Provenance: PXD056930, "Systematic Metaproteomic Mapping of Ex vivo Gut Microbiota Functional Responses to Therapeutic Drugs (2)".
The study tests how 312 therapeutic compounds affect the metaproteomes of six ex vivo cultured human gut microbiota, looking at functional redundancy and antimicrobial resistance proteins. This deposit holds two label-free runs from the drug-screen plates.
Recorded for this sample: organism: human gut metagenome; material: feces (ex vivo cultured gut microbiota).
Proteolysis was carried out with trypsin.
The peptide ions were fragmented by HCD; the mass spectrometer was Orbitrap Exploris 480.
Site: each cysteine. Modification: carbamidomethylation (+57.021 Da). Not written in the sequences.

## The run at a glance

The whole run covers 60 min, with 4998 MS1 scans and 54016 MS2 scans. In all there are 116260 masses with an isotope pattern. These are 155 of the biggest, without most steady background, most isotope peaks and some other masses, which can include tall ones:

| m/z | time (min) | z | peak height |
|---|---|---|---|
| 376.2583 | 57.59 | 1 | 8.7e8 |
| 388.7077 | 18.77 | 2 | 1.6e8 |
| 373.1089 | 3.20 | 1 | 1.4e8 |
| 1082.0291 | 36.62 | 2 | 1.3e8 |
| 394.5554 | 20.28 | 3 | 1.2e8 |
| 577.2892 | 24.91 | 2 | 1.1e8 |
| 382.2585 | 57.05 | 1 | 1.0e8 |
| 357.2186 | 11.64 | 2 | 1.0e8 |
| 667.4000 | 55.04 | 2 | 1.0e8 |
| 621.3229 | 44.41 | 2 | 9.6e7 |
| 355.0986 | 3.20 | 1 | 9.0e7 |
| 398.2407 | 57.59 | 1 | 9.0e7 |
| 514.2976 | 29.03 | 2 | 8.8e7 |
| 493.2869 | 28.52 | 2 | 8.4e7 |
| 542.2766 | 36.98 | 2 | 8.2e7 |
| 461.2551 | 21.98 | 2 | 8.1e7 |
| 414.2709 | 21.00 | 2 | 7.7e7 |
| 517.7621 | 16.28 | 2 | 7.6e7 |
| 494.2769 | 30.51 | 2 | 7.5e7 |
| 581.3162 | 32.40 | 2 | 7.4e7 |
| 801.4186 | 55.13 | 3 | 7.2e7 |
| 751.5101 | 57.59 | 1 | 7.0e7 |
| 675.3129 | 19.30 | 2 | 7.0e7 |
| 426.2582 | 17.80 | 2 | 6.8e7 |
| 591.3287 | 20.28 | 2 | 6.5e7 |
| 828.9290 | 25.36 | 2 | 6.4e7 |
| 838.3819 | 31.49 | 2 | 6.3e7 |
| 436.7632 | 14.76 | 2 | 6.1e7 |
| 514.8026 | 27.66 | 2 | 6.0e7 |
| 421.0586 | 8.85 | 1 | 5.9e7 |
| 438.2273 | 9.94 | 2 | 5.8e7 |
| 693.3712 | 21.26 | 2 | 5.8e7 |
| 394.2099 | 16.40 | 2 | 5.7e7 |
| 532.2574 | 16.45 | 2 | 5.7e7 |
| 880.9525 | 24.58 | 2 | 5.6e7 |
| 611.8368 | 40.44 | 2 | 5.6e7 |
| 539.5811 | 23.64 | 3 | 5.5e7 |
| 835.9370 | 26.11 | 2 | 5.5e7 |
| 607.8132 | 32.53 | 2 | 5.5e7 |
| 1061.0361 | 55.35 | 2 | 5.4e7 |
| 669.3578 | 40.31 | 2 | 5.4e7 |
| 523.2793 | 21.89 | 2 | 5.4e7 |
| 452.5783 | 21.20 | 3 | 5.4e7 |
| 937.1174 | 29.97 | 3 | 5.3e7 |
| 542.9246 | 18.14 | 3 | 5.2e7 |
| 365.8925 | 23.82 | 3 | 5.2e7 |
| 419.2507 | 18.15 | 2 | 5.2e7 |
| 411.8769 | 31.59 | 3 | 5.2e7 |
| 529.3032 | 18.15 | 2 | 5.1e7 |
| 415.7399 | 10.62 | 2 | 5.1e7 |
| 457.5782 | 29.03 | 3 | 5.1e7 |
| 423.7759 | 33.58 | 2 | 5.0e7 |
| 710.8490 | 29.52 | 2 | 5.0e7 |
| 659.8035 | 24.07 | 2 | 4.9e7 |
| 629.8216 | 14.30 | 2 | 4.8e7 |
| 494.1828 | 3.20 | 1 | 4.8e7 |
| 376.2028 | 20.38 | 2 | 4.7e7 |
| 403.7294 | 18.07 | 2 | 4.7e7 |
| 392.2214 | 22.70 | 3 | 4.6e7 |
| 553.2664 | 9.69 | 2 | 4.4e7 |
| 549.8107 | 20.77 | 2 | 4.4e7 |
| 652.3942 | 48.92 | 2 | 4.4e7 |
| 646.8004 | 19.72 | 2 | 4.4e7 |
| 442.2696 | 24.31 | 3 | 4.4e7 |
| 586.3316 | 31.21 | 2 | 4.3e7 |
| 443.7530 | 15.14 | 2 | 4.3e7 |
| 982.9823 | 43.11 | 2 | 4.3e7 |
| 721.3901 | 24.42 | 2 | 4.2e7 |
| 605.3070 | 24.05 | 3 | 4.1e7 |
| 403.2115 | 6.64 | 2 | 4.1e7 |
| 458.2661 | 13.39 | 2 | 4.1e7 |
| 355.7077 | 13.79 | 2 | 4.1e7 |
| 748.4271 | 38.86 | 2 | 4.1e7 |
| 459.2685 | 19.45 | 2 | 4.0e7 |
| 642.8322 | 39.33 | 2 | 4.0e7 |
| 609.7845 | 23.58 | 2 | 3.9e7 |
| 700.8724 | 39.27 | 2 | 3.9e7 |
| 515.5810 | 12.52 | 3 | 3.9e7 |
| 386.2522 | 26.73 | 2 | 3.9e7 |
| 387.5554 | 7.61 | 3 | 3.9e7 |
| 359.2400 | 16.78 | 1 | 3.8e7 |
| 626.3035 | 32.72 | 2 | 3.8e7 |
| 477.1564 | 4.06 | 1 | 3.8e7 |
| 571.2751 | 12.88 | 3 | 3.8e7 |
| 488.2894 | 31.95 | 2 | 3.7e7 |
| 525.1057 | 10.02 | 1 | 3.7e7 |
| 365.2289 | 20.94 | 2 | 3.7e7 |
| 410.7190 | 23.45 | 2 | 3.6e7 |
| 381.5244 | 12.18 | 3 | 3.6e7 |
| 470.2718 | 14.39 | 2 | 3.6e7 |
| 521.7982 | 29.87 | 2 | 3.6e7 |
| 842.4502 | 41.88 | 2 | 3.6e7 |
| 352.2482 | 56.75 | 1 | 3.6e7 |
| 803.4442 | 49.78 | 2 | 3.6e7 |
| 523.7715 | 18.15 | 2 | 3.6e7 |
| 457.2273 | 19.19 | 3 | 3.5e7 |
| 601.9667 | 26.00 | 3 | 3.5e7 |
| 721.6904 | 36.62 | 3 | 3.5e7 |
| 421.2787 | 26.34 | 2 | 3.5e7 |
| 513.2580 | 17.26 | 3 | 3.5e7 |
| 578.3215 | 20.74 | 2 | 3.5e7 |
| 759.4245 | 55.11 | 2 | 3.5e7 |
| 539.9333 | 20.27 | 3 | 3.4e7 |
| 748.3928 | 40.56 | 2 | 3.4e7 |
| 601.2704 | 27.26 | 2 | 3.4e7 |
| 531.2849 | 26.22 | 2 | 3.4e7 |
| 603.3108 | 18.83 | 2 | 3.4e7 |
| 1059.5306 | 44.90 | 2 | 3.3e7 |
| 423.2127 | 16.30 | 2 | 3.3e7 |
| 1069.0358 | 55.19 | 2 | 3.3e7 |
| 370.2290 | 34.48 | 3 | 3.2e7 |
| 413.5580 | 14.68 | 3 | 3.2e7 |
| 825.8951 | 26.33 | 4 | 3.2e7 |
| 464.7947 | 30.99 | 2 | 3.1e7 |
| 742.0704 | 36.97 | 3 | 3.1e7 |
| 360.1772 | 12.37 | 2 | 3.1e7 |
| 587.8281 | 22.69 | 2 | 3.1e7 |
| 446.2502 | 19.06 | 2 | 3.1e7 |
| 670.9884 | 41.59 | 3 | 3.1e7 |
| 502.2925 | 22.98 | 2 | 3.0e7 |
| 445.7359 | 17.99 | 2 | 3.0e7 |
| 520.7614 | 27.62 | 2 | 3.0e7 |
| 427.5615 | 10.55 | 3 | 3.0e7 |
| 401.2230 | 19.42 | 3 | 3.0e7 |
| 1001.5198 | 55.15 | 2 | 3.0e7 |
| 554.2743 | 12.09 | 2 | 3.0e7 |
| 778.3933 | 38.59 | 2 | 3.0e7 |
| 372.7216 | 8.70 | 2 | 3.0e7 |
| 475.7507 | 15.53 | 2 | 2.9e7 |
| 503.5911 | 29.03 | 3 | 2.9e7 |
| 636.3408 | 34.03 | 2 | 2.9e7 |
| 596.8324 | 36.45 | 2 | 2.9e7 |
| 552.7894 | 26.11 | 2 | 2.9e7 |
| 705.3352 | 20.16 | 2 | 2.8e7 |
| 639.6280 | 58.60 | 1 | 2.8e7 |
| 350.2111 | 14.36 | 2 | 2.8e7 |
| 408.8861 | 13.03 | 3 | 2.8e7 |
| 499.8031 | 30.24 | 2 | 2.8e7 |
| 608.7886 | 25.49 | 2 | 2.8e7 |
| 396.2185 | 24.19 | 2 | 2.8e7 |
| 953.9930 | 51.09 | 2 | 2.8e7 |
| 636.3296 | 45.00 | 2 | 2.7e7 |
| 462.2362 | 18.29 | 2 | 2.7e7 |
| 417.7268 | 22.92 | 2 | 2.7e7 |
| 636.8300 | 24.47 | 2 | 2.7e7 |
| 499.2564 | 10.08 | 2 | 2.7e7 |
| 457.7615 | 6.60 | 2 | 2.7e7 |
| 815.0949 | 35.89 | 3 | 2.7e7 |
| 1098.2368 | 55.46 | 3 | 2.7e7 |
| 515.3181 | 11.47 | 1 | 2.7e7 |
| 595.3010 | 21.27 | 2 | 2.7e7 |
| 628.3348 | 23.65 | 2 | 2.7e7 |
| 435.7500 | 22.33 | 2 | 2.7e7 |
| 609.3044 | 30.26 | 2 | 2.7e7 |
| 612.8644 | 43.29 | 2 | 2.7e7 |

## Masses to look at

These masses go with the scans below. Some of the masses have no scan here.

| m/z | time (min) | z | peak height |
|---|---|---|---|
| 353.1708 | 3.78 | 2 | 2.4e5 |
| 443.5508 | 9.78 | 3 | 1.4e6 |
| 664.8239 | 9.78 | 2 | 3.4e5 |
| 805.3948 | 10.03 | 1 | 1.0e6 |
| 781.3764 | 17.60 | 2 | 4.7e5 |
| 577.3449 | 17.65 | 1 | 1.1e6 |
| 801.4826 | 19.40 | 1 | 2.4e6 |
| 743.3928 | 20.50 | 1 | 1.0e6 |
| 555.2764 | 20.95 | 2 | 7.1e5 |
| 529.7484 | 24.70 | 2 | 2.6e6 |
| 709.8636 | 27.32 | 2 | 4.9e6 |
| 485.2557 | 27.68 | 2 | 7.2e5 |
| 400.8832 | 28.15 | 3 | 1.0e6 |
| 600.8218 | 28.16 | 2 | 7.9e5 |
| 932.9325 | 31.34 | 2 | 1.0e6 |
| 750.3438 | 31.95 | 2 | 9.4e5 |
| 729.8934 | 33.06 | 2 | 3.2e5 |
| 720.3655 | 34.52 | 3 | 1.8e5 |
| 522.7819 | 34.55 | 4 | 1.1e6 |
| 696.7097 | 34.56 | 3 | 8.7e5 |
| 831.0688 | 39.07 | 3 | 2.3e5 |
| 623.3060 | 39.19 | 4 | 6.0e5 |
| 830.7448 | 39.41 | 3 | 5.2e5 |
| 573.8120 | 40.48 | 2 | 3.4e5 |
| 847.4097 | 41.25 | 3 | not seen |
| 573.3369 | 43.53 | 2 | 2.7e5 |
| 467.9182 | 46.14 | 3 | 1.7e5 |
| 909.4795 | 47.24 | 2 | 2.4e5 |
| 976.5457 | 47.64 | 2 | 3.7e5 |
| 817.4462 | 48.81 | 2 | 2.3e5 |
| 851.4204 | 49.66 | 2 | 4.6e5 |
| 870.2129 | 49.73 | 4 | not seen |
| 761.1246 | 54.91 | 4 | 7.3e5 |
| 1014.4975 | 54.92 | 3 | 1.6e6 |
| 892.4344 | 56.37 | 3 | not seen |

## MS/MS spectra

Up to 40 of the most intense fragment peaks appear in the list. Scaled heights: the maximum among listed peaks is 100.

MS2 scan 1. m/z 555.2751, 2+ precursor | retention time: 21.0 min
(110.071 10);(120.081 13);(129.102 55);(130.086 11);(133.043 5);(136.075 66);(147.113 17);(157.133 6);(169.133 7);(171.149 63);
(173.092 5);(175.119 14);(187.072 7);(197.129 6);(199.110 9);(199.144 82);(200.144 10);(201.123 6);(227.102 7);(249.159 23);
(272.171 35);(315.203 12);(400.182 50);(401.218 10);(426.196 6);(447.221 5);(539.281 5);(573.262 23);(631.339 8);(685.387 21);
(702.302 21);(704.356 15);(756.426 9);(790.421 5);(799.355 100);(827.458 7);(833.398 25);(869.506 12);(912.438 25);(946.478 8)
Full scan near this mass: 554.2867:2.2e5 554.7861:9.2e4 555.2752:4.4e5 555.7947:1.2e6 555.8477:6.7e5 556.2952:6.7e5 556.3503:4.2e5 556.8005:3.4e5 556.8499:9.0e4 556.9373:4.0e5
Ranked matches:
1. YLEGEEITR (secure)
Fragment assignments:
ion	m/z
Imm-Y	136.075
y1	175.119
a2	249.159
y6	704.356
y7	833.398
y8	946.478

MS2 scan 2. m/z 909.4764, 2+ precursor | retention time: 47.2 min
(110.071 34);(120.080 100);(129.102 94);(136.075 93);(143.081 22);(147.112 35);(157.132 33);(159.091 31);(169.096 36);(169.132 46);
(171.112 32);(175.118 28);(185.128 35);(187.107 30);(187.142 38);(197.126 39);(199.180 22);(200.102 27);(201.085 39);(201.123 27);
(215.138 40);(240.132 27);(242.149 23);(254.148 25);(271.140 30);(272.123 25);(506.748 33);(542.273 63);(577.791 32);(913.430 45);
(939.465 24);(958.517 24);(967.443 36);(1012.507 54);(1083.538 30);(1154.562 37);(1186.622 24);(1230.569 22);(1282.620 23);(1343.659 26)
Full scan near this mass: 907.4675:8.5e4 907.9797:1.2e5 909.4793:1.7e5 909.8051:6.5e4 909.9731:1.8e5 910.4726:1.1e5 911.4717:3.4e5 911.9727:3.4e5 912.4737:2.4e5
Ranked matches:
1. EANKQNEVVAAQLASVF (uncertain)
Fragment assignments:
ion	m/z
Imm-F	120.080
b2	201.085
int. VAA	242.149
int. AAQ	271.140
b9²⁺	506.748
b10²⁺	542.273
b11²⁺	577.791
b8	913.430
b9	1012.507
b10	1083.538
b11	1154.562
b12	1282.620

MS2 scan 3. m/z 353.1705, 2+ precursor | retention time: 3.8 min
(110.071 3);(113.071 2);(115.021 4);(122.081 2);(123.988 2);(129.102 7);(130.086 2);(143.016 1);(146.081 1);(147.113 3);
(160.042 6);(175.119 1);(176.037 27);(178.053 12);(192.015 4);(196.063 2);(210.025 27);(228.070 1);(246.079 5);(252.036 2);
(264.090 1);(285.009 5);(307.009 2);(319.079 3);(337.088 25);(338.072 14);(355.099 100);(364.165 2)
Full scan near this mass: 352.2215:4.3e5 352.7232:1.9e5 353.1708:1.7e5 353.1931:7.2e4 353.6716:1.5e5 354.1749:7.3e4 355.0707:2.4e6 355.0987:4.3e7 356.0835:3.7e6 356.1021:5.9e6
Ranked matches:
1. GGNLGCK (outside chance)
Fragment assignments:
ion	m/z
y1-H2O	129.102
y1-NH3	130.086
y1	147.113
y3	364.165

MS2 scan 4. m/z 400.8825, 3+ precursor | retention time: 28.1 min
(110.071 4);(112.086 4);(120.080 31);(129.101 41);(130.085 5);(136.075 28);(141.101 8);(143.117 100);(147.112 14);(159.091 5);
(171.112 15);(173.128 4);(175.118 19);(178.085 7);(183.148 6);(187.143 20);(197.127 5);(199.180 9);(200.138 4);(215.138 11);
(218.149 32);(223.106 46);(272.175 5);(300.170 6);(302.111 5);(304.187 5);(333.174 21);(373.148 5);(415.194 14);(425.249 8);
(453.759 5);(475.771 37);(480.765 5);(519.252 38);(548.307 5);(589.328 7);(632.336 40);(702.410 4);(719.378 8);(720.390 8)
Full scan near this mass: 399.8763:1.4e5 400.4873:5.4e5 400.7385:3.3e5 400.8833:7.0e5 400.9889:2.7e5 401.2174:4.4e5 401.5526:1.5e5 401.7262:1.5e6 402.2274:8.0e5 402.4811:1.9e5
Ranked matches:
1. SYTLELYRR (secure)
Fragment assignments:
ion	m/z
Imm-R-NH3	112.086
Imm-Y	136.075
y1	175.118
a2	223.106
y4²⁺	304.187
y6²⁺	425.249
y7²⁺	475.771
y8-H2O²⁺	548.307
y5-NH3	719.378

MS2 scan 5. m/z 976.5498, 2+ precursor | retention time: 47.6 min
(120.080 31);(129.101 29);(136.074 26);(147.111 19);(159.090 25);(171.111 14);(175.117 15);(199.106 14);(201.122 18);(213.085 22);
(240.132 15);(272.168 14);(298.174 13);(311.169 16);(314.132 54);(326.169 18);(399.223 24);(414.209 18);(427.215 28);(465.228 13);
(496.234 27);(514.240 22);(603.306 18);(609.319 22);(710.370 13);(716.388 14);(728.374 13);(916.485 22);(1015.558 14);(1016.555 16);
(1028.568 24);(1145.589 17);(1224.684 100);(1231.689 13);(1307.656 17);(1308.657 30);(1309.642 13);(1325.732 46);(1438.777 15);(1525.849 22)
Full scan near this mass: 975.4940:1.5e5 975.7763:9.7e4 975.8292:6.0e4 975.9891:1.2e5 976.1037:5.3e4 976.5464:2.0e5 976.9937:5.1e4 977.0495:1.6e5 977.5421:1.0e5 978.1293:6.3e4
Ranked matches:
1. TPDISITPVGAAIIEQAQK (probable)
Fragment assignments:
ion	m/z
y1-H2O	129.101
y1	147.111
a2	171.111
b2	199.106
int. IS	201.122
int. PD	213.085
int. TPV	298.174
b3	314.132
int. PDI	326.169
a4	399.223
b4	427.215
b5-H2O	496.234
b5	514.240
y5	603.306
b6-H2O	609.319
b7-H2O	710.370
y6	716.388
b7	728.374
y10	1028.568
y12	1224.684
y13	1325.732
y15	1525.849

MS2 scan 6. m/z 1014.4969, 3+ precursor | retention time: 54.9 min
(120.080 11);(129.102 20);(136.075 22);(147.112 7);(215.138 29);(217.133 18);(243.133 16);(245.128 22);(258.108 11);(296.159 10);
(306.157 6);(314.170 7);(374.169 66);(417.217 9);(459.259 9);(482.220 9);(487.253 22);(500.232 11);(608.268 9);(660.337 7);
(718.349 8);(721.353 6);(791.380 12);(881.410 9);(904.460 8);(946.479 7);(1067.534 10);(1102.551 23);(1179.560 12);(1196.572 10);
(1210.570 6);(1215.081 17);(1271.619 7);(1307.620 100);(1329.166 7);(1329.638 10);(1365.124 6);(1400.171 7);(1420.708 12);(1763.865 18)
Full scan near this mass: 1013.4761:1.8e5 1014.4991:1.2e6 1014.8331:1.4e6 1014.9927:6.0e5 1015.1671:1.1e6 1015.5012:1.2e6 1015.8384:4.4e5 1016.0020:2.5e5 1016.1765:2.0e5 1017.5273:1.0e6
Ranked matches:
1. EIAADIASSYEKPEEVIEYIMKDQNR (secure)
Fragment assignments:
ion	m/z
Imm-Y	136.075
a2	215.138
b2	243.133
int. AAD	258.108
b3-H2O	296.159
b3	314.170
y3	417.217
b5-H2O	482.220
b5	500.232
y5	660.337
y6	791.380
y7	904.460
y15²⁺	946.479
y8	1067.534
y19²⁺	1179.560
y9	1196.572
y20²⁺	1215.081
y21²⁺	1271.619
y24²⁺	1400.171
y14	1763.865
Probably co-isolated: YAPFEIPSEIYAQWDAK (2+, m/z 1014.49): y1 147.112, b5 608.268, y6 718.349, b6 721.353, y7 881.410, y10 1210.570, y11 1307.620, y12 1420.708

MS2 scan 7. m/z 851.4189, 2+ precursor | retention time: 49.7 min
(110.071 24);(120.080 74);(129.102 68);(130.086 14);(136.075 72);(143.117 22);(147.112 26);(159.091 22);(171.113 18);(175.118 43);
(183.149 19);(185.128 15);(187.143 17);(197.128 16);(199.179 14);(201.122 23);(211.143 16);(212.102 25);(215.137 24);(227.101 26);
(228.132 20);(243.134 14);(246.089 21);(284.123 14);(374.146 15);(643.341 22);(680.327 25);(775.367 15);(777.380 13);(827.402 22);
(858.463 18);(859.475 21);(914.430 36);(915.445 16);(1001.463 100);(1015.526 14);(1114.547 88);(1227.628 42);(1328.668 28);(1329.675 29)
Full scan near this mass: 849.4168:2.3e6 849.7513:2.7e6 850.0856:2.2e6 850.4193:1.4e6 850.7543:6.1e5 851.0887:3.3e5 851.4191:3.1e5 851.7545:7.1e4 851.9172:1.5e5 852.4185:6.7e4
Ranked matches:
1. MNQTLLSSFGTAFER (secure)
Fragment assignments:
ion	m/z
Imm-F	120.080
y1	175.118
int. TL-CO	187.143
int. TL-H2O	197.128
int. LS	201.122
int. TL	215.137
b2	246.089
b3	374.146
y6	680.327
y14-NH3²⁺	777.380
y7	827.402
y8	914.430
y9	1001.463
y10	1114.547
y11	1227.628
y12	1328.668
y12 iso1	1329.675

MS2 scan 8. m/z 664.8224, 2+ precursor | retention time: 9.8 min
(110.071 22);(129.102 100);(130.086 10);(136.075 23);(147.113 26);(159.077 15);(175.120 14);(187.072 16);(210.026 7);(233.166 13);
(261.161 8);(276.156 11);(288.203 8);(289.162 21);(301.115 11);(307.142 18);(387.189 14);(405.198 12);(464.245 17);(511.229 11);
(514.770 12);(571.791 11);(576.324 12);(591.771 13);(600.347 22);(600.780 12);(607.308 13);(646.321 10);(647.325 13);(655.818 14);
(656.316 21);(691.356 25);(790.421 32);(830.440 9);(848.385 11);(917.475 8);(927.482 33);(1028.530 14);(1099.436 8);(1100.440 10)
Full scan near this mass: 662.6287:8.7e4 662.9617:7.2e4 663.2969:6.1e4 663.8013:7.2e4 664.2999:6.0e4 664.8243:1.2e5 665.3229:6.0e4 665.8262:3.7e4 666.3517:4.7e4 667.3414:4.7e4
Ranked matches:
1. DANTHVDRLCK (secure)
Fragment assignments:
ion	m/z
Imm-H	110.071
y1-H2O	129.102
y1-NH3	130.086
y1	147.113
a2	159.077
b2	187.072
b3	301.115
y2	307.142
y7²⁺	464.245
y8²⁺	514.770
y9²⁺	571.791
y4	576.324
b10²⁺	591.771
y10²⁺	607.308
precursor-H2O²⁺	655.818
precursor-NH3²⁺	656.316
y5	691.356
y6	790.421
y7	927.482
y8	1028.530

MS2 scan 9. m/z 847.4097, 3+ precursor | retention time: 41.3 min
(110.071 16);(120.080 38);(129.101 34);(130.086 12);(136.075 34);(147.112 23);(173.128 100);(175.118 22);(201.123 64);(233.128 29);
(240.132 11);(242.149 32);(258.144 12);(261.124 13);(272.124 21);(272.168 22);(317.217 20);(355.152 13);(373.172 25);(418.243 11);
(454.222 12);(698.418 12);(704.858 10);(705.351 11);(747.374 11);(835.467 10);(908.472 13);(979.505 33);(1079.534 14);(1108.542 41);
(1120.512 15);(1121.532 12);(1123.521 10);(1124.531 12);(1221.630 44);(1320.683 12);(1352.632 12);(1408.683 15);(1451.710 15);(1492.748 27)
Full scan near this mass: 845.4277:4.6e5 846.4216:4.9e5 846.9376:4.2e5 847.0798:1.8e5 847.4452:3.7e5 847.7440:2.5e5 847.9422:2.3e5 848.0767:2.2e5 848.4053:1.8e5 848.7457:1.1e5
Ranked matches:
1. LDPYNEETGITEDDIHDVVLPR (uncertain)
Fragment assignments:
ion	m/z
Imm-H	110.071
Imm-Y	136.075
y1	175.118
a2	201.123
y2	272.168
y7²⁺	418.243
y6	698.418
y12²⁺	704.858
y7	835.467
y12	1408.683

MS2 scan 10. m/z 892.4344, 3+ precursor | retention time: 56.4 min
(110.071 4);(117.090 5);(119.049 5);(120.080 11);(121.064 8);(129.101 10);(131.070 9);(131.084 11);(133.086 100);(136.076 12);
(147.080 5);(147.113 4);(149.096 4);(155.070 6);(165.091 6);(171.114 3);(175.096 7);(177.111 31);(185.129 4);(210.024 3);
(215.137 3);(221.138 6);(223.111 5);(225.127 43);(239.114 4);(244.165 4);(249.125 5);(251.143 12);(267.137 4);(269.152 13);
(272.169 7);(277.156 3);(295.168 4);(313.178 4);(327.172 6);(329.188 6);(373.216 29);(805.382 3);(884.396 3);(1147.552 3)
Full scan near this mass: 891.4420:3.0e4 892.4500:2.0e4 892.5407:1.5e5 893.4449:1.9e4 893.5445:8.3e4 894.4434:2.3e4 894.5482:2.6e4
Ranked matches: unidentified

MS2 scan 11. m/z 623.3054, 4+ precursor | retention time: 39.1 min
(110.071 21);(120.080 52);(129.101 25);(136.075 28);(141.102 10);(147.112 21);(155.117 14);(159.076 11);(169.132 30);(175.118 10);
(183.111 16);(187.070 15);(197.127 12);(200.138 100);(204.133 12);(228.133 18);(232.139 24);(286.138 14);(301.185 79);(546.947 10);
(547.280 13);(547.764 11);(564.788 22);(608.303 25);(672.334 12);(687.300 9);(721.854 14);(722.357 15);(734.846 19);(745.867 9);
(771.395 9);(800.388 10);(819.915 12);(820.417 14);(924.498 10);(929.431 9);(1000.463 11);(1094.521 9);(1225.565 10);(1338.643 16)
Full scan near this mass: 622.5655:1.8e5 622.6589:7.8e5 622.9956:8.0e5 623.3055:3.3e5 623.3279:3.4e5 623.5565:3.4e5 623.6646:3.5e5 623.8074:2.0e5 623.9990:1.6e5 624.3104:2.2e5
Ranked matches:
1. SLHDAYLEAFQSPAADRLTGDGR (probable)
Fragment assignments:
ion	m/z
Imm-H	110.071
Imm-F	120.080
Imm-Y	136.075
y1	175.118
b2-H2O	183.111
y2	232.139
y11²⁺	564.788
y12²⁺	608.303
y13²⁺	672.334
b6	687.300
y14²⁺	745.867
b7	800.388
b8	929.431
b9	1000.463

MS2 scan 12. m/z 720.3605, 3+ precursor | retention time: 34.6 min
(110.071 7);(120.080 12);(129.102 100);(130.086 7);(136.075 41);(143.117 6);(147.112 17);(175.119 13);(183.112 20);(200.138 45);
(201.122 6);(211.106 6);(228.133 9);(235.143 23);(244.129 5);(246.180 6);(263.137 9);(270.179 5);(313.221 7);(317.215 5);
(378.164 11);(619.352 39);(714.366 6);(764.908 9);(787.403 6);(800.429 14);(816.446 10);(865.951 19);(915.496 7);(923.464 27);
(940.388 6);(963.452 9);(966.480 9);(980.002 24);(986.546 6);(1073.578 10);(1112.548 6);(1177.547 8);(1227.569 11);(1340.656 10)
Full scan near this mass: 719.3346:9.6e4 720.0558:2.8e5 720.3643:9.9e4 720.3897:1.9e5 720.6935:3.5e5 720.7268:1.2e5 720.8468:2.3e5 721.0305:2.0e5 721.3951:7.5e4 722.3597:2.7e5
Ranked matches:
1. QVGDSVDAADKSAVEADIAAVK (probable)
Fragment assignments:
ion	m/z
y1-H2O	129.102
y1-NH3	130.086
y1	147.112
a2	200.138
b2-NH3	211.106
b2	228.133
y2	246.180
y3	317.215
y16²⁺	787.403
y8	816.446
b10-H2O	940.388
y20²⁺	966.480
y10	986.546
y11	1073.578

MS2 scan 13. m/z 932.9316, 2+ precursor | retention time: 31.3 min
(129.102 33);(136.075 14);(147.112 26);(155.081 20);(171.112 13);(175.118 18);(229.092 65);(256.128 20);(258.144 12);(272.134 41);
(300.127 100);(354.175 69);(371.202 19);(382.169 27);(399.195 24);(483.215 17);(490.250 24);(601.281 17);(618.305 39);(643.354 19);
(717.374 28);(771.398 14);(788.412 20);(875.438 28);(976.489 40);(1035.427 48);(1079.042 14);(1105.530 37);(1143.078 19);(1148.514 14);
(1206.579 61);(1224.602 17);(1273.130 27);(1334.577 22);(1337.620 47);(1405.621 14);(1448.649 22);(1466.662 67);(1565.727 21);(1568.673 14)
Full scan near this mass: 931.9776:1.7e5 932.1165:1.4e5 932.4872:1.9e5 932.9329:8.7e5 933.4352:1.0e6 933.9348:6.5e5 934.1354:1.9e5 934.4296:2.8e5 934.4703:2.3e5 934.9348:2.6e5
Ranked matches:
1. GGNAVEMTETSAVQDVEK (secure)
Fragment assignments:
ion	m/z
y1-H2O	129.102
y1	147.112
int. AV	171.112
b3	229.092
y2-H2O	258.144
a4	272.134
b4	300.127
a5	371.202
b5-NH3	382.169
b5	399.195
y4	490.250
y5-NH3	601.281
y5	618.305
y6	717.374
y7	788.412
y8	875.438
y9	976.489
y10	1105.530
y11	1206.579
y12	1337.620
y13-H2O	1448.649
y13	1466.662
y14	1565.727
Probably co-isolated: AAGVYAGELPCADCSGIR (2+, m/z 933.92): y1 175.118, y9 1035.427, y10 1148.514, y12 1334.577, y13 1405.621, y14 1568.673

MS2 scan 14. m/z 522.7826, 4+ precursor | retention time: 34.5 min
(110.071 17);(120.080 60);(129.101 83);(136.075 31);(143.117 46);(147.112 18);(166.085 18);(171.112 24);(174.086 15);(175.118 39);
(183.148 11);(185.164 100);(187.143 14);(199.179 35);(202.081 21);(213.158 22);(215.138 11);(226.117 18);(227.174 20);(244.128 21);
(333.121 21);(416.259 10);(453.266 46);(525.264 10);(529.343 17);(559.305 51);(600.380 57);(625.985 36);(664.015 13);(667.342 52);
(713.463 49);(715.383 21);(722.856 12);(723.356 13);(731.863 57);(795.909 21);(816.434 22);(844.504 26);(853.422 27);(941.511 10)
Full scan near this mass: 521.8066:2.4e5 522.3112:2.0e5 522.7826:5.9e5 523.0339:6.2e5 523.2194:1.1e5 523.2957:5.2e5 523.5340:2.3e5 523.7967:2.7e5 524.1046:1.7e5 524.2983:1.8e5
Ranked matches:
1. VIGLDKESEPDIYNAIRR (probable)
Fragment assignments:
ion	m/z
Imm-Y	136.075
int. IG-CO	143.117
int. IG	171.112
y1	175.118
a2	185.164
b2	213.158
int. DK	244.128
y7²⁺	453.266
y9²⁺	559.305
y16³⁺	625.985
y11²⁺	667.342
y12-H2O²⁺	722.856
y12-NH3²⁺	723.356
y12²⁺	731.863
y13²⁺	795.909
y14²⁺	853.422
Probably co-isolated: NSMIALIQR (2+, m/z 523.29): b2 202.081, b3 333.121, y3 416.259, y4 529.343, y5 600.380, y6 713.463, y7 844.504

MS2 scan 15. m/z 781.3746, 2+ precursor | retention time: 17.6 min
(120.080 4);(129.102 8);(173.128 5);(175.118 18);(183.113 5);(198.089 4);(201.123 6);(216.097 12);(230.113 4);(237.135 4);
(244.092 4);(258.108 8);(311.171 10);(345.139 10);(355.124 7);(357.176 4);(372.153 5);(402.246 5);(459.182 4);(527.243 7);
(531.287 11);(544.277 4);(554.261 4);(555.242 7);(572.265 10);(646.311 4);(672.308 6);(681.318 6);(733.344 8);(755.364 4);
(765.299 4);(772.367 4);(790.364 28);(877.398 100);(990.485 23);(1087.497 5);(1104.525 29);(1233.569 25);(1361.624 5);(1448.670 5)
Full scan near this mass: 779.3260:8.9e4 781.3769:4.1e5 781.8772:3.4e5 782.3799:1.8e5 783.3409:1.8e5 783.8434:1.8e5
Ranked matches:
1. ISQENISGSDEQVR (secure)
Fragment assignments:
ion	m/z
a2	173.128
y1	175.118
b2-H2O	183.113
int. SQ-H2O	198.089
b2	201.123
int. SQ	216.097
int. QE-CO	230.113
int. EN	244.092
int. QE	258.108
b3-H2O	311.171
int. SQE	345.139
int. ENI	357.176
int. QEN	372.153
y3	402.246
int. SQEN	459.182
y4	531.287
b5-H2O	554.261
b5-NH3	555.242
b5	572.265
y5	646.311
y12-H2O²⁺	672.308
y12²⁺	681.318
y6	733.344
b7-NH3	755.364
precursor-H2O²⁺	772.367
y7	790.364
y8	877.398
y9	990.485
y10-NH3	1087.497
y10	1104.525
y11	1233.569
y12	1361.624
y13	1448.670

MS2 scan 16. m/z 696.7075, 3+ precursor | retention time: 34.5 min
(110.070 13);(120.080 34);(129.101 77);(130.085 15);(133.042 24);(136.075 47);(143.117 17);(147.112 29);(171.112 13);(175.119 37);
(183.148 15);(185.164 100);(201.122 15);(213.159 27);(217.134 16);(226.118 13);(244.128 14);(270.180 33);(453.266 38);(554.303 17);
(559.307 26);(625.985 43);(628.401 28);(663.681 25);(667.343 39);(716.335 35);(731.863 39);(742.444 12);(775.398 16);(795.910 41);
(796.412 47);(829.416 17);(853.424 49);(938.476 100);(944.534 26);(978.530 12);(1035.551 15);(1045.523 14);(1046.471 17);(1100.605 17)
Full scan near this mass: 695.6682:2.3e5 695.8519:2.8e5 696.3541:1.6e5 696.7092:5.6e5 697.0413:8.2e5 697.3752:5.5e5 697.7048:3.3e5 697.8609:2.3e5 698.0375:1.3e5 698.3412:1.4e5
Same neutral mass as scan 14, at another charge and at about the same time. Recurring here: scan 14's y1, y7²⁺, y9²⁺, y11²⁺, y12²⁺, y13²⁺, y14²⁺ and y16³⁺.
Ranked matches:
1. VIGLDKESEPDIYNAIRR (secure)
Fragment assignments:
ion	m/z
Imm-Y	136.075
int. IG-CO	143.117
int. IG	171.112
y1	175.119
a2	185.164
b2	213.159
int. DK	244.128
b3	270.180
y7²⁺	453.266
y9²⁺	559.307
y16³⁺	625.985
y17³⁺	663.681
y11²⁺	667.343
y12²⁺	731.863
y13²⁺	795.910
y13²⁺ iso1	796.412
y14²⁺	853.424
y16²⁺	938.476
Probably co-isolated: KANDMGVICGVTTNPSLIAK (3+, m/z 697.03): y1 147.112, y6 628.401, b7 716.335, y7 742.444, b8 829.416, y9 944.534, b10 1046.471

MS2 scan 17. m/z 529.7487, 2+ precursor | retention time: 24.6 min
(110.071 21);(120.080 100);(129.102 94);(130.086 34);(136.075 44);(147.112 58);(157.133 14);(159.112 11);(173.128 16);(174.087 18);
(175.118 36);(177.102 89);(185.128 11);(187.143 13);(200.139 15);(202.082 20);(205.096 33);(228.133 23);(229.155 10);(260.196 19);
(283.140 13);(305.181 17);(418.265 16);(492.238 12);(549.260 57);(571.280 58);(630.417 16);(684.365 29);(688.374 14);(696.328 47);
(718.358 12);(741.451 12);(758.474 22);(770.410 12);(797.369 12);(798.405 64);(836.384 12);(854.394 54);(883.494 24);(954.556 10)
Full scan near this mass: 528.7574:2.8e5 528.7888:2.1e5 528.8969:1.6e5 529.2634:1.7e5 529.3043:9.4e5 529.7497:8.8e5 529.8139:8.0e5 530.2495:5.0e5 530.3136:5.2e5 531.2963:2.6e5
Ranked matches:
1. GFGTFGTSER (secure)
Fragment assignments:
ion	m/z
Imm-F	120.080
y1	175.118
a2	177.102
b2	205.096
y4	492.238
y5	549.260
y6	696.328
y7	797.369
y8-H2O	836.384
y8	854.394

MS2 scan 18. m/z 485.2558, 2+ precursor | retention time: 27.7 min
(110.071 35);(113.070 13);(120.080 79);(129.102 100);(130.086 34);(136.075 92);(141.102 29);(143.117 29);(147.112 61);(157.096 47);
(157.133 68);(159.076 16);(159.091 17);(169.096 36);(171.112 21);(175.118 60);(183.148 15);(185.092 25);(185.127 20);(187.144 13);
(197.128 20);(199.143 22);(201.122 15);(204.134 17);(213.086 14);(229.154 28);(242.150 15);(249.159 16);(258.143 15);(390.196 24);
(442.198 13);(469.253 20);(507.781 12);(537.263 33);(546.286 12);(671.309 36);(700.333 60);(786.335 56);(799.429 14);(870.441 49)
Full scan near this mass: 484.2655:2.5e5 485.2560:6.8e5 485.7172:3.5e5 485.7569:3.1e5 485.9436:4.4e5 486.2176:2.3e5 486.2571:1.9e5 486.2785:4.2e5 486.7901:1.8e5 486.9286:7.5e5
Ranked matches:
1. VGIYFNEK (secure)
Fragment assignments:
ion	m/z
Imm-F	120.080
a2	129.102
y1-NH3	130.086
Imm-Y	136.075
int. GI-CO	143.117
y1	147.112
b2	157.096
int. GI	171.112
y2-H2O	258.143
y3	390.196
y4	537.263
y5	700.333
y7	870.441

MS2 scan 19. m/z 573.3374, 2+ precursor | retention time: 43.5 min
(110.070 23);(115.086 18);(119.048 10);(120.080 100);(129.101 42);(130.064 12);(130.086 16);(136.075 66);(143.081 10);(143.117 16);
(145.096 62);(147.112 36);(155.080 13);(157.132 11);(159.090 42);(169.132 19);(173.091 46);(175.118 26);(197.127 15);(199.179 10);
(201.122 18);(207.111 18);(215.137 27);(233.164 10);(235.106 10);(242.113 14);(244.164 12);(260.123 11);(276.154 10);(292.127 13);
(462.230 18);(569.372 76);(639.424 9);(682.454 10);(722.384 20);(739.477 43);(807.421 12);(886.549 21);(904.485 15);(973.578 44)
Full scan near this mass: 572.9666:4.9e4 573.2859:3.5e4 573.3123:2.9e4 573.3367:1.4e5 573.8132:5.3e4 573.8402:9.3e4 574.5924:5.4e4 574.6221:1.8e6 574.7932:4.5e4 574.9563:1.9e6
Ranked matches:
1. TASFGLPLIAR (secure)
Fragment assignments:
ion	m/z
Imm-F	120.080
a2	145.096
b2-H2O	155.080
b2	173.091
y1	175.118
int. SF-CO	207.111
int. SF	235.106
b3-H2O	242.113
b3	260.123
int. SFG	292.127
y5	569.372
y6	682.454
y7	739.477
y8	886.549
y9	973.578

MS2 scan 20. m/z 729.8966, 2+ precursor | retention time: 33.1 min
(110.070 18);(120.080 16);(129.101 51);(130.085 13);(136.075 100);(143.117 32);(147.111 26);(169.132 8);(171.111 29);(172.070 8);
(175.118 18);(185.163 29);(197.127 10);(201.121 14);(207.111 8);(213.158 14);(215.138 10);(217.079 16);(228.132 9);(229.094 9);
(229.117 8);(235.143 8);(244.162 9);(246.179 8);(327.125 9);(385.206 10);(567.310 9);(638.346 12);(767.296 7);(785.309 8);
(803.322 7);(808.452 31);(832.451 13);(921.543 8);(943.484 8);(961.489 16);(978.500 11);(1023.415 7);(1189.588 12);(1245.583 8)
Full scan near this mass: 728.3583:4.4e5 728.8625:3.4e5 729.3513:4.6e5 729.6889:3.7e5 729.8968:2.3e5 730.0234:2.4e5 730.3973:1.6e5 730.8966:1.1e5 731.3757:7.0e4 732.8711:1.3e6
Ranked matches:
1. GIVDIETLQQTNK (secure)
Fragment assignments:
ion	m/z
y1-H2O	129.101
y1-NH3	130.085
a2	143.117
y1	147.111
b2	171.111
b4	385.206
y7	832.451
y8-H2O	943.484
y8	961.489
y10	1189.588
Probably co-isolated: EAAHGYSSYGNQIGLATGYVK (3+, m/z 729.36): y2 246.179, y5 567.310, y6 638.346, b8 803.322, y8 808.452, b10 1023.415

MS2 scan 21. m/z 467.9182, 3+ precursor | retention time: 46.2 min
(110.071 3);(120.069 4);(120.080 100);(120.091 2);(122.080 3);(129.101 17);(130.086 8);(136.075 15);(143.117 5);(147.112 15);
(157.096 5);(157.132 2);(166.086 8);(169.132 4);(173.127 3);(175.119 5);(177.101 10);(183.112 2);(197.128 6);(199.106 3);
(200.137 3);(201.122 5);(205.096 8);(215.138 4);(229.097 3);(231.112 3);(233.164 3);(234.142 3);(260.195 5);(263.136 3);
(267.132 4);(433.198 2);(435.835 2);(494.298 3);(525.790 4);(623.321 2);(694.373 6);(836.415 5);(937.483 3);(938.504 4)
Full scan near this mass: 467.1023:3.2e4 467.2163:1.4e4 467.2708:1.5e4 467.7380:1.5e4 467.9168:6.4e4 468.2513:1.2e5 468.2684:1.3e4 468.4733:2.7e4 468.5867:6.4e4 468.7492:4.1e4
Ranked matches:
1. FGFLDKAEAYLK (probable)
Fragment assignments:
ion	m/z
Imm-F	120.080
y1-H2O	129.101
y1-NH3	130.086
Imm-Y	136.075
y1	147.112
a2	177.101
int. KA	200.137
b2	205.096
y2	260.195
y4	494.298
y9²⁺	525.790
y6	694.373
y8	937.483

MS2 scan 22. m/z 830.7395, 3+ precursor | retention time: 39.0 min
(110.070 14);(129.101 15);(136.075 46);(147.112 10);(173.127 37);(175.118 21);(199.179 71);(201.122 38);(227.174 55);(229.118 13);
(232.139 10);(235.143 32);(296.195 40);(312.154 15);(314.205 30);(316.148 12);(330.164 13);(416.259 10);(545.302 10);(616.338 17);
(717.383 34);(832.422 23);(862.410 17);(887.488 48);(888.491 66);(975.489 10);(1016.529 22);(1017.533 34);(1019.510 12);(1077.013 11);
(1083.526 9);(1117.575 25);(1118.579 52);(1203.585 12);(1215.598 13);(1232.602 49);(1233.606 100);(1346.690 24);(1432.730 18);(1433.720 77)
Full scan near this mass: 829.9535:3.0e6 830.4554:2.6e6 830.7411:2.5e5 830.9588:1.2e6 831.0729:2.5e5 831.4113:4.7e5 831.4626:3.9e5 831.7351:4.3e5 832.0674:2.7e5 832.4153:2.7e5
Ranked matches:
1. SLHDAYLEAFQSPAADRLTGDGR (probable)
Fragment assignments:
ion	m/z
Imm-H	110.070
Imm-Y	136.075
a2	173.127
y1	175.118
b2	201.122
y2	232.139
y20²⁺	1077.013
y12	1215.598

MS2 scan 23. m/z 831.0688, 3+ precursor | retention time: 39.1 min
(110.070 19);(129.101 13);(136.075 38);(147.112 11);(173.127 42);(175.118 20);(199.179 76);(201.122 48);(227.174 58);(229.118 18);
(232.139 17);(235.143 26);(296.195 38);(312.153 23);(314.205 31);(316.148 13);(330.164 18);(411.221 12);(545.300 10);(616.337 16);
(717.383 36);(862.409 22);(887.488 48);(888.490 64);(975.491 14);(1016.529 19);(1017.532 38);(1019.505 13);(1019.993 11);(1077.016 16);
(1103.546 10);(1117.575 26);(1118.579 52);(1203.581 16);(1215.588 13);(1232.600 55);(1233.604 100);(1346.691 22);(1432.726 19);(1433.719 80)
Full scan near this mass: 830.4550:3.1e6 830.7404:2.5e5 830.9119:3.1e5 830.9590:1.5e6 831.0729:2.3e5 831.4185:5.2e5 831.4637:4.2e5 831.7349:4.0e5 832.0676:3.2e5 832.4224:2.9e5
Ranked matches:
1. SLHDAYLEAFQSPAADRLTGDGR picked at isotope +1 (favoured)
Fragment assignments:
ion	m/z
Imm-H	110.070
Imm-Y	136.075
a2	173.127
y1	175.118
b2	201.122
y2	232.139
y19²⁺	1019.505
y20²⁺	1077.016
y12	1215.588

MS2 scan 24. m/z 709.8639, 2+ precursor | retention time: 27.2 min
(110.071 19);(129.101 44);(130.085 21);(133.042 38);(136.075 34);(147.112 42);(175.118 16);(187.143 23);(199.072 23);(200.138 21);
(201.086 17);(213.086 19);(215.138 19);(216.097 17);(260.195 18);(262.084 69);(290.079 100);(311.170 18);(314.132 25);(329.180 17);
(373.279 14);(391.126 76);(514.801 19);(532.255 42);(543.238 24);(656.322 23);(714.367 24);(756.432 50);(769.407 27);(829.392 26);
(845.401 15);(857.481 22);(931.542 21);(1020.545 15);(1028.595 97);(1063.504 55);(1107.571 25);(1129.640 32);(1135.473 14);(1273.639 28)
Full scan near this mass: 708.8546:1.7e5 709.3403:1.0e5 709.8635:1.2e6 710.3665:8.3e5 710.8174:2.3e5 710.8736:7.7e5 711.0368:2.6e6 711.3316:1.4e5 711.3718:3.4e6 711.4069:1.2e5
Ranked matches:
1. CETPSQTEILIK (secure)
Fragment assignments:
ion	m/z
y1-H2O	129.101
y1-NH3	130.085
a1	133.042
y1	147.112
int. SQ	216.097
y2	260.195
a2	262.084
b2	290.079
y3	373.279
b3	391.126
y9²⁺	514.801
int. PSQTE	543.238
int. PSQTEI	656.322
y8	931.542
y9	1028.595
y10	1129.640

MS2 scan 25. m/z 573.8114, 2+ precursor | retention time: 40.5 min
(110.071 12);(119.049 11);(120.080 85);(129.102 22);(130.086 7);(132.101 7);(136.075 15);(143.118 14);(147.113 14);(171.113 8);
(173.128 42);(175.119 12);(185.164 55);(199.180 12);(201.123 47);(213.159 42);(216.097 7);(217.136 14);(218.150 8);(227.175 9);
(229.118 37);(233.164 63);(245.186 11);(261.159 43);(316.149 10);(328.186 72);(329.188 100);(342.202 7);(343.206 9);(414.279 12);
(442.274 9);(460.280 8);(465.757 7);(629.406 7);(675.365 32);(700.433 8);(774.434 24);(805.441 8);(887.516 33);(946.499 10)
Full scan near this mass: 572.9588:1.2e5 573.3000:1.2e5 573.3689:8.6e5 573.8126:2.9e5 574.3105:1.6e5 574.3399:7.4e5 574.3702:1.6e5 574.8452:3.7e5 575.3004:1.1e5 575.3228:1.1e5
Ranked matches:
1. SLDMAGLIAGAK (probable)
Fragment assignments:
ion	m/z
y1-H2O	129.102
y1-NH3	130.086
y1	147.113
a2	173.128
b2	201.123
y2	218.150
b3	316.149
y8	700.433
y10	946.499

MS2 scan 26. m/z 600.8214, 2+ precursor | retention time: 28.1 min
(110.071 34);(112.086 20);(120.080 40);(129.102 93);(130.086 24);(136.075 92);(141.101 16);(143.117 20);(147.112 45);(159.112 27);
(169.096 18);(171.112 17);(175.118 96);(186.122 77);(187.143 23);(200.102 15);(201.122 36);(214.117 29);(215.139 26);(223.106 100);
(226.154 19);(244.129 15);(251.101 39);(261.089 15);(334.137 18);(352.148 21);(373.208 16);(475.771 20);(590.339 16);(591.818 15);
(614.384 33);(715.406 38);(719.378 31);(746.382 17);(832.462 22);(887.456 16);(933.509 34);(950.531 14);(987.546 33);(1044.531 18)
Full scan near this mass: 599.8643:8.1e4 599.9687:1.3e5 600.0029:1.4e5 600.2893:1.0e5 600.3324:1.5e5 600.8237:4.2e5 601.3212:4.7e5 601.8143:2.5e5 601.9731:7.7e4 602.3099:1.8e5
Ranked matches:
1. SYTLELYRR (probable)
Fragment assignments:
ion	m/z
Imm-R-NH3	112.086
Imm-Y	136.075
y1	175.118
a2	223.106
b2	251.101
b3-H2O	334.137
b3	352.148
y7²⁺	475.771
y4-NH3	590.339
precursor-H2O²⁺	591.818
y5-NH3	719.378
y6-NH3	832.462
y7-NH3	933.509
y7	950.531

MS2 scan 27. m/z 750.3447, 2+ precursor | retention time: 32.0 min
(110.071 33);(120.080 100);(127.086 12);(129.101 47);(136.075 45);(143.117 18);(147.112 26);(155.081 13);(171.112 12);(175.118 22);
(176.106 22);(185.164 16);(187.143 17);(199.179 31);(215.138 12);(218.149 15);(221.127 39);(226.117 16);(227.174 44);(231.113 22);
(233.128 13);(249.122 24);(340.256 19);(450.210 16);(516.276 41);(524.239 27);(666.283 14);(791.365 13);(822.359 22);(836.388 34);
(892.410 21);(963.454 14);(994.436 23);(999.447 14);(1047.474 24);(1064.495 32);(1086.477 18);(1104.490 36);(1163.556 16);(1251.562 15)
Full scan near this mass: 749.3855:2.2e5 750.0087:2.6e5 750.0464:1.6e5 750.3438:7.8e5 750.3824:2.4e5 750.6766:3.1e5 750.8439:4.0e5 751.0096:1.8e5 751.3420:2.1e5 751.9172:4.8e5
Ranked matches:
1. FTFGPQNTMEEAK (secure)
Fragment assignments:
ion	m/z
Imm-F	120.080
y1-H2O	129.101
y1	147.112
y2	218.149
a2	221.127
b2-H2O	231.113
b2	249.122
y9²⁺	524.239
y7	822.359
y9	1047.474
y10-H2O	1086.477
y10	1104.490
y11	1251.562

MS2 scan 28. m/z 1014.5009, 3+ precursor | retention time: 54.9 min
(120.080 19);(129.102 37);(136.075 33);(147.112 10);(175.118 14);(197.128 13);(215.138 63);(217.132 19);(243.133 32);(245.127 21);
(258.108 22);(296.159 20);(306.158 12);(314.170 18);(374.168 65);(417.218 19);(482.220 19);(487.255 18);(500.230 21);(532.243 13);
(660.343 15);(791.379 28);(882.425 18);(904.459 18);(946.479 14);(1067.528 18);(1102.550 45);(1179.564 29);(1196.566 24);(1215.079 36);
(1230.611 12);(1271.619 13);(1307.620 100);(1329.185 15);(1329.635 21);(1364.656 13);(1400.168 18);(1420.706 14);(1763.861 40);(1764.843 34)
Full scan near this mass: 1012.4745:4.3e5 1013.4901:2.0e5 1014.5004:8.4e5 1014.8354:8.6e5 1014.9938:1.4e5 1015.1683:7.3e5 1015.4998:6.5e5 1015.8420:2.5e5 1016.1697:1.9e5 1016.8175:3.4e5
Same precursor as scan 6 and at about the same time. Shared peaks include that scan's y8, y9, y14, y15²⁺, y19²⁺, y20²⁺, y21²⁺ and y24²⁺.
Ranked matches:
1. EIAADIASSYEKPEEVIEYIMKDQNR (secure)
Fragment assignments:
ion	m/z
Imm-Y	136.075
y1	175.118
a2	215.138
b2	243.133
int. AAD	258.108
b3-H2O	296.159
b3	314.170
y3	417.218
b5-H2O	482.220
b5	500.230
y4	532.243
y5	660.343
y6	791.379
y14²⁺	882.425
y7	904.459
y15²⁺	946.479
y8	1067.528
y19²⁺	1179.564
y9	1196.566
y20²⁺	1215.079
y21²⁺	1271.619
y23²⁺	1364.656
y24²⁺	1400.168
y14	1763.861

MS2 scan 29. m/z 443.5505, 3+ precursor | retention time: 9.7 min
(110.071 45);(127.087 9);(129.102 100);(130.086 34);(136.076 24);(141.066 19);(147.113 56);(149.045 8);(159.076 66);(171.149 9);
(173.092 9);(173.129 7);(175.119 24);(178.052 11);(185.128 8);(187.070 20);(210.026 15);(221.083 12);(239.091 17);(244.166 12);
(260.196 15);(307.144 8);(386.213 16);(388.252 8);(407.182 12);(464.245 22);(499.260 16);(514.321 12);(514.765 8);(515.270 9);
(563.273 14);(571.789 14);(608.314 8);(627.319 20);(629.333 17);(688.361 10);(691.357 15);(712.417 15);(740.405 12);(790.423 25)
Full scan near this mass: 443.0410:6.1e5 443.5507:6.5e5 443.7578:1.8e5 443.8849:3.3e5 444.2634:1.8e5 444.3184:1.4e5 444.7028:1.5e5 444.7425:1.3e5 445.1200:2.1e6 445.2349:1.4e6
Same neutral mass as scan 8, at another charge and at about the same time. Recurring here: scan 8's b2, y1, y2, y5, y6, y7²⁺, y8²⁺ and y9²⁺.
Ranked matches:
1. DANTHVDRLCK (secure)
Fragment assignments:
ion	m/z
Imm-H	110.071
y1-H2O	129.102
y1-NH3	130.086
y1	147.113
a2	159.076
b2	187.070
y2	307.144
y7²⁺	464.245
y8²⁺	514.765
y8²⁺ iso1	515.270
y9-NH3²⁺	563.273
y9²⁺	571.789
y5	691.357
y6	790.423

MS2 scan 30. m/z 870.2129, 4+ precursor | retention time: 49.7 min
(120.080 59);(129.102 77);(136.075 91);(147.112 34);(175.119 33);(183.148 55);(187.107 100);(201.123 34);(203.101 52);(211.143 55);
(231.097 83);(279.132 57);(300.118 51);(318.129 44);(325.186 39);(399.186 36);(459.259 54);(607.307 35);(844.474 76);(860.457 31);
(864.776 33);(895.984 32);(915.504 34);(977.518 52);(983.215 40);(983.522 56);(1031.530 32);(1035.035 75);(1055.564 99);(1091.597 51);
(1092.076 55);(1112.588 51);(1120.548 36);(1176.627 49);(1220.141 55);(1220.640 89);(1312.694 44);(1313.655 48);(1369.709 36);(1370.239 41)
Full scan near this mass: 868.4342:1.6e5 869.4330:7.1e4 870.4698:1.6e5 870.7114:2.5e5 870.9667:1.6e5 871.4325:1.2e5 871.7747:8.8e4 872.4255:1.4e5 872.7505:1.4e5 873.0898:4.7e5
Ranked matches:
1. TESVNPLLNASGLIDYASVRPEHVAPAVETLSK (probable)
Fragment assignments:
ion	m/z
y1-H2O	129.102
Imm-Y	136.075
y1	147.112
int. PL-CO	183.148
int. SV	187.107
int. LS	201.123
a2	203.101
int. PL	211.143
b2	231.097
b3-H2O	300.118
b3	318.129
int. NPL	325.186
b4-H2O	399.186
y8	844.474
y17²⁺	895.984
y9	915.504
y18²⁺	977.518
y19²⁺	1035.035
y22²⁺	1176.627
y23²⁺	1220.141
y23²⁺ iso1	1220.640
y25²⁺	1312.694

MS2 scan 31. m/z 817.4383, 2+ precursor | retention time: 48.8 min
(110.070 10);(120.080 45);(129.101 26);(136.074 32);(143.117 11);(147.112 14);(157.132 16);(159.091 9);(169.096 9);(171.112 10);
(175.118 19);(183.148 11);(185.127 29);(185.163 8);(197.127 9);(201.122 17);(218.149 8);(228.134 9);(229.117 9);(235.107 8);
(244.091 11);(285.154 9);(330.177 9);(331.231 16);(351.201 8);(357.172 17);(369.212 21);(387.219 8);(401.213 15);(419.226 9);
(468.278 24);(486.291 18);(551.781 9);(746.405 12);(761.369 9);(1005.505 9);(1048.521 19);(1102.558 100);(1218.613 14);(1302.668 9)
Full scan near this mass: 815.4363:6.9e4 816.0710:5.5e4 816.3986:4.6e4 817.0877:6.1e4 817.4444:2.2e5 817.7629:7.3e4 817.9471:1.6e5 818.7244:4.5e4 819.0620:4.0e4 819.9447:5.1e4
Ranked matches:
1. ALFSLPCVALGQTTR (secure)
Fragment assignments:
ion	m/z
Imm-F	120.080
int. VA-CO	143.117
a2	157.132
int. VA	171.112
y1	175.118
b2	185.127
int. SL	201.122
int. FS	235.107
b4-H2O	401.213
b4	419.226
y10²⁺	551.781
y7	746.405
y9	1005.505
y10	1102.558
y12	1302.668

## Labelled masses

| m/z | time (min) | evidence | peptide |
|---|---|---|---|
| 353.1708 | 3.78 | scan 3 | GGNLGCK (only a guess) |
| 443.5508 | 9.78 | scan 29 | DANTHVDRLCK |
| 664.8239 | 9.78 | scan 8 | DANTHVDRLCK |
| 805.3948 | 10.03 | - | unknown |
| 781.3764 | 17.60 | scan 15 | ISQENISGSDEQVR |
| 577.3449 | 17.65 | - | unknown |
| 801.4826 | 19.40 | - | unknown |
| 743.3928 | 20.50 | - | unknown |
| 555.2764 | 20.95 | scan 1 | YLEGEEITR |
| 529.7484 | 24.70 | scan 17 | GFGTFGTSER |
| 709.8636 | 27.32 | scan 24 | CETPSQTEILIK |
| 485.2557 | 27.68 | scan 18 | VGIYFNEK |
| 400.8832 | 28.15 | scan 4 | SYTLELYRR |
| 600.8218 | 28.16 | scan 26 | SYTLELYRR |
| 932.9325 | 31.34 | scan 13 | GGNAVEMTETSAVQDVEK |
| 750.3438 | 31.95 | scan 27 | FTFGPQNTMEEAK |
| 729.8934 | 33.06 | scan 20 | GIVDIETLQQTNK |
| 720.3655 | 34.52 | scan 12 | QVGDSVDAADKSAVEADIAAVK |
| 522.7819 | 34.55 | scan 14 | VIGLDKESEPDIYNAIRR |
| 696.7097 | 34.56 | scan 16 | VIGLDKESEPDIYNAIRR |
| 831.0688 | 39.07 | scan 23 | SLHDAYLEAFQSPAADRLTGDGR picked at isotope +1 (uncertain) |
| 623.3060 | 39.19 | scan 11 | SLHDAYLEAFQSPAADRLTGDGR |
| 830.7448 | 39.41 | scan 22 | SLHDAYLEAFQSPAADRLTGDGR |
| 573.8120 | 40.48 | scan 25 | SLDMAGLIAGAK |
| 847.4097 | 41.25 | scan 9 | LDPYNEETGITEDDIHDVVLPR (uncertain) |
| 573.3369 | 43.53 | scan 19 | TASFGLPLIAR |
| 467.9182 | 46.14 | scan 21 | FGFLDKAEAYLK |
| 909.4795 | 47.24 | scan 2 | EANKQNEVVAAQLASVF (uncertain) |
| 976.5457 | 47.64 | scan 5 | TPDISITPVGAAIIEQAQK |
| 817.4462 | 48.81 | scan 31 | ALFSLPCVALGQTTR |
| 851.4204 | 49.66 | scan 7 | MNQTLLSSFGTAFER |
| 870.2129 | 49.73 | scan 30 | TESVNPLLNASGLIDYASVRPEHVAPAVETLSK |
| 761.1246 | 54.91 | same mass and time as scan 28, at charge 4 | EIAADIASSYEKPEEVIEYIMKDQNR |
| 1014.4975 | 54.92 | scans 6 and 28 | EIAADIASSYEKPEEVIEYIMKDQNR |
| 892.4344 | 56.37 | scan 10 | unknown |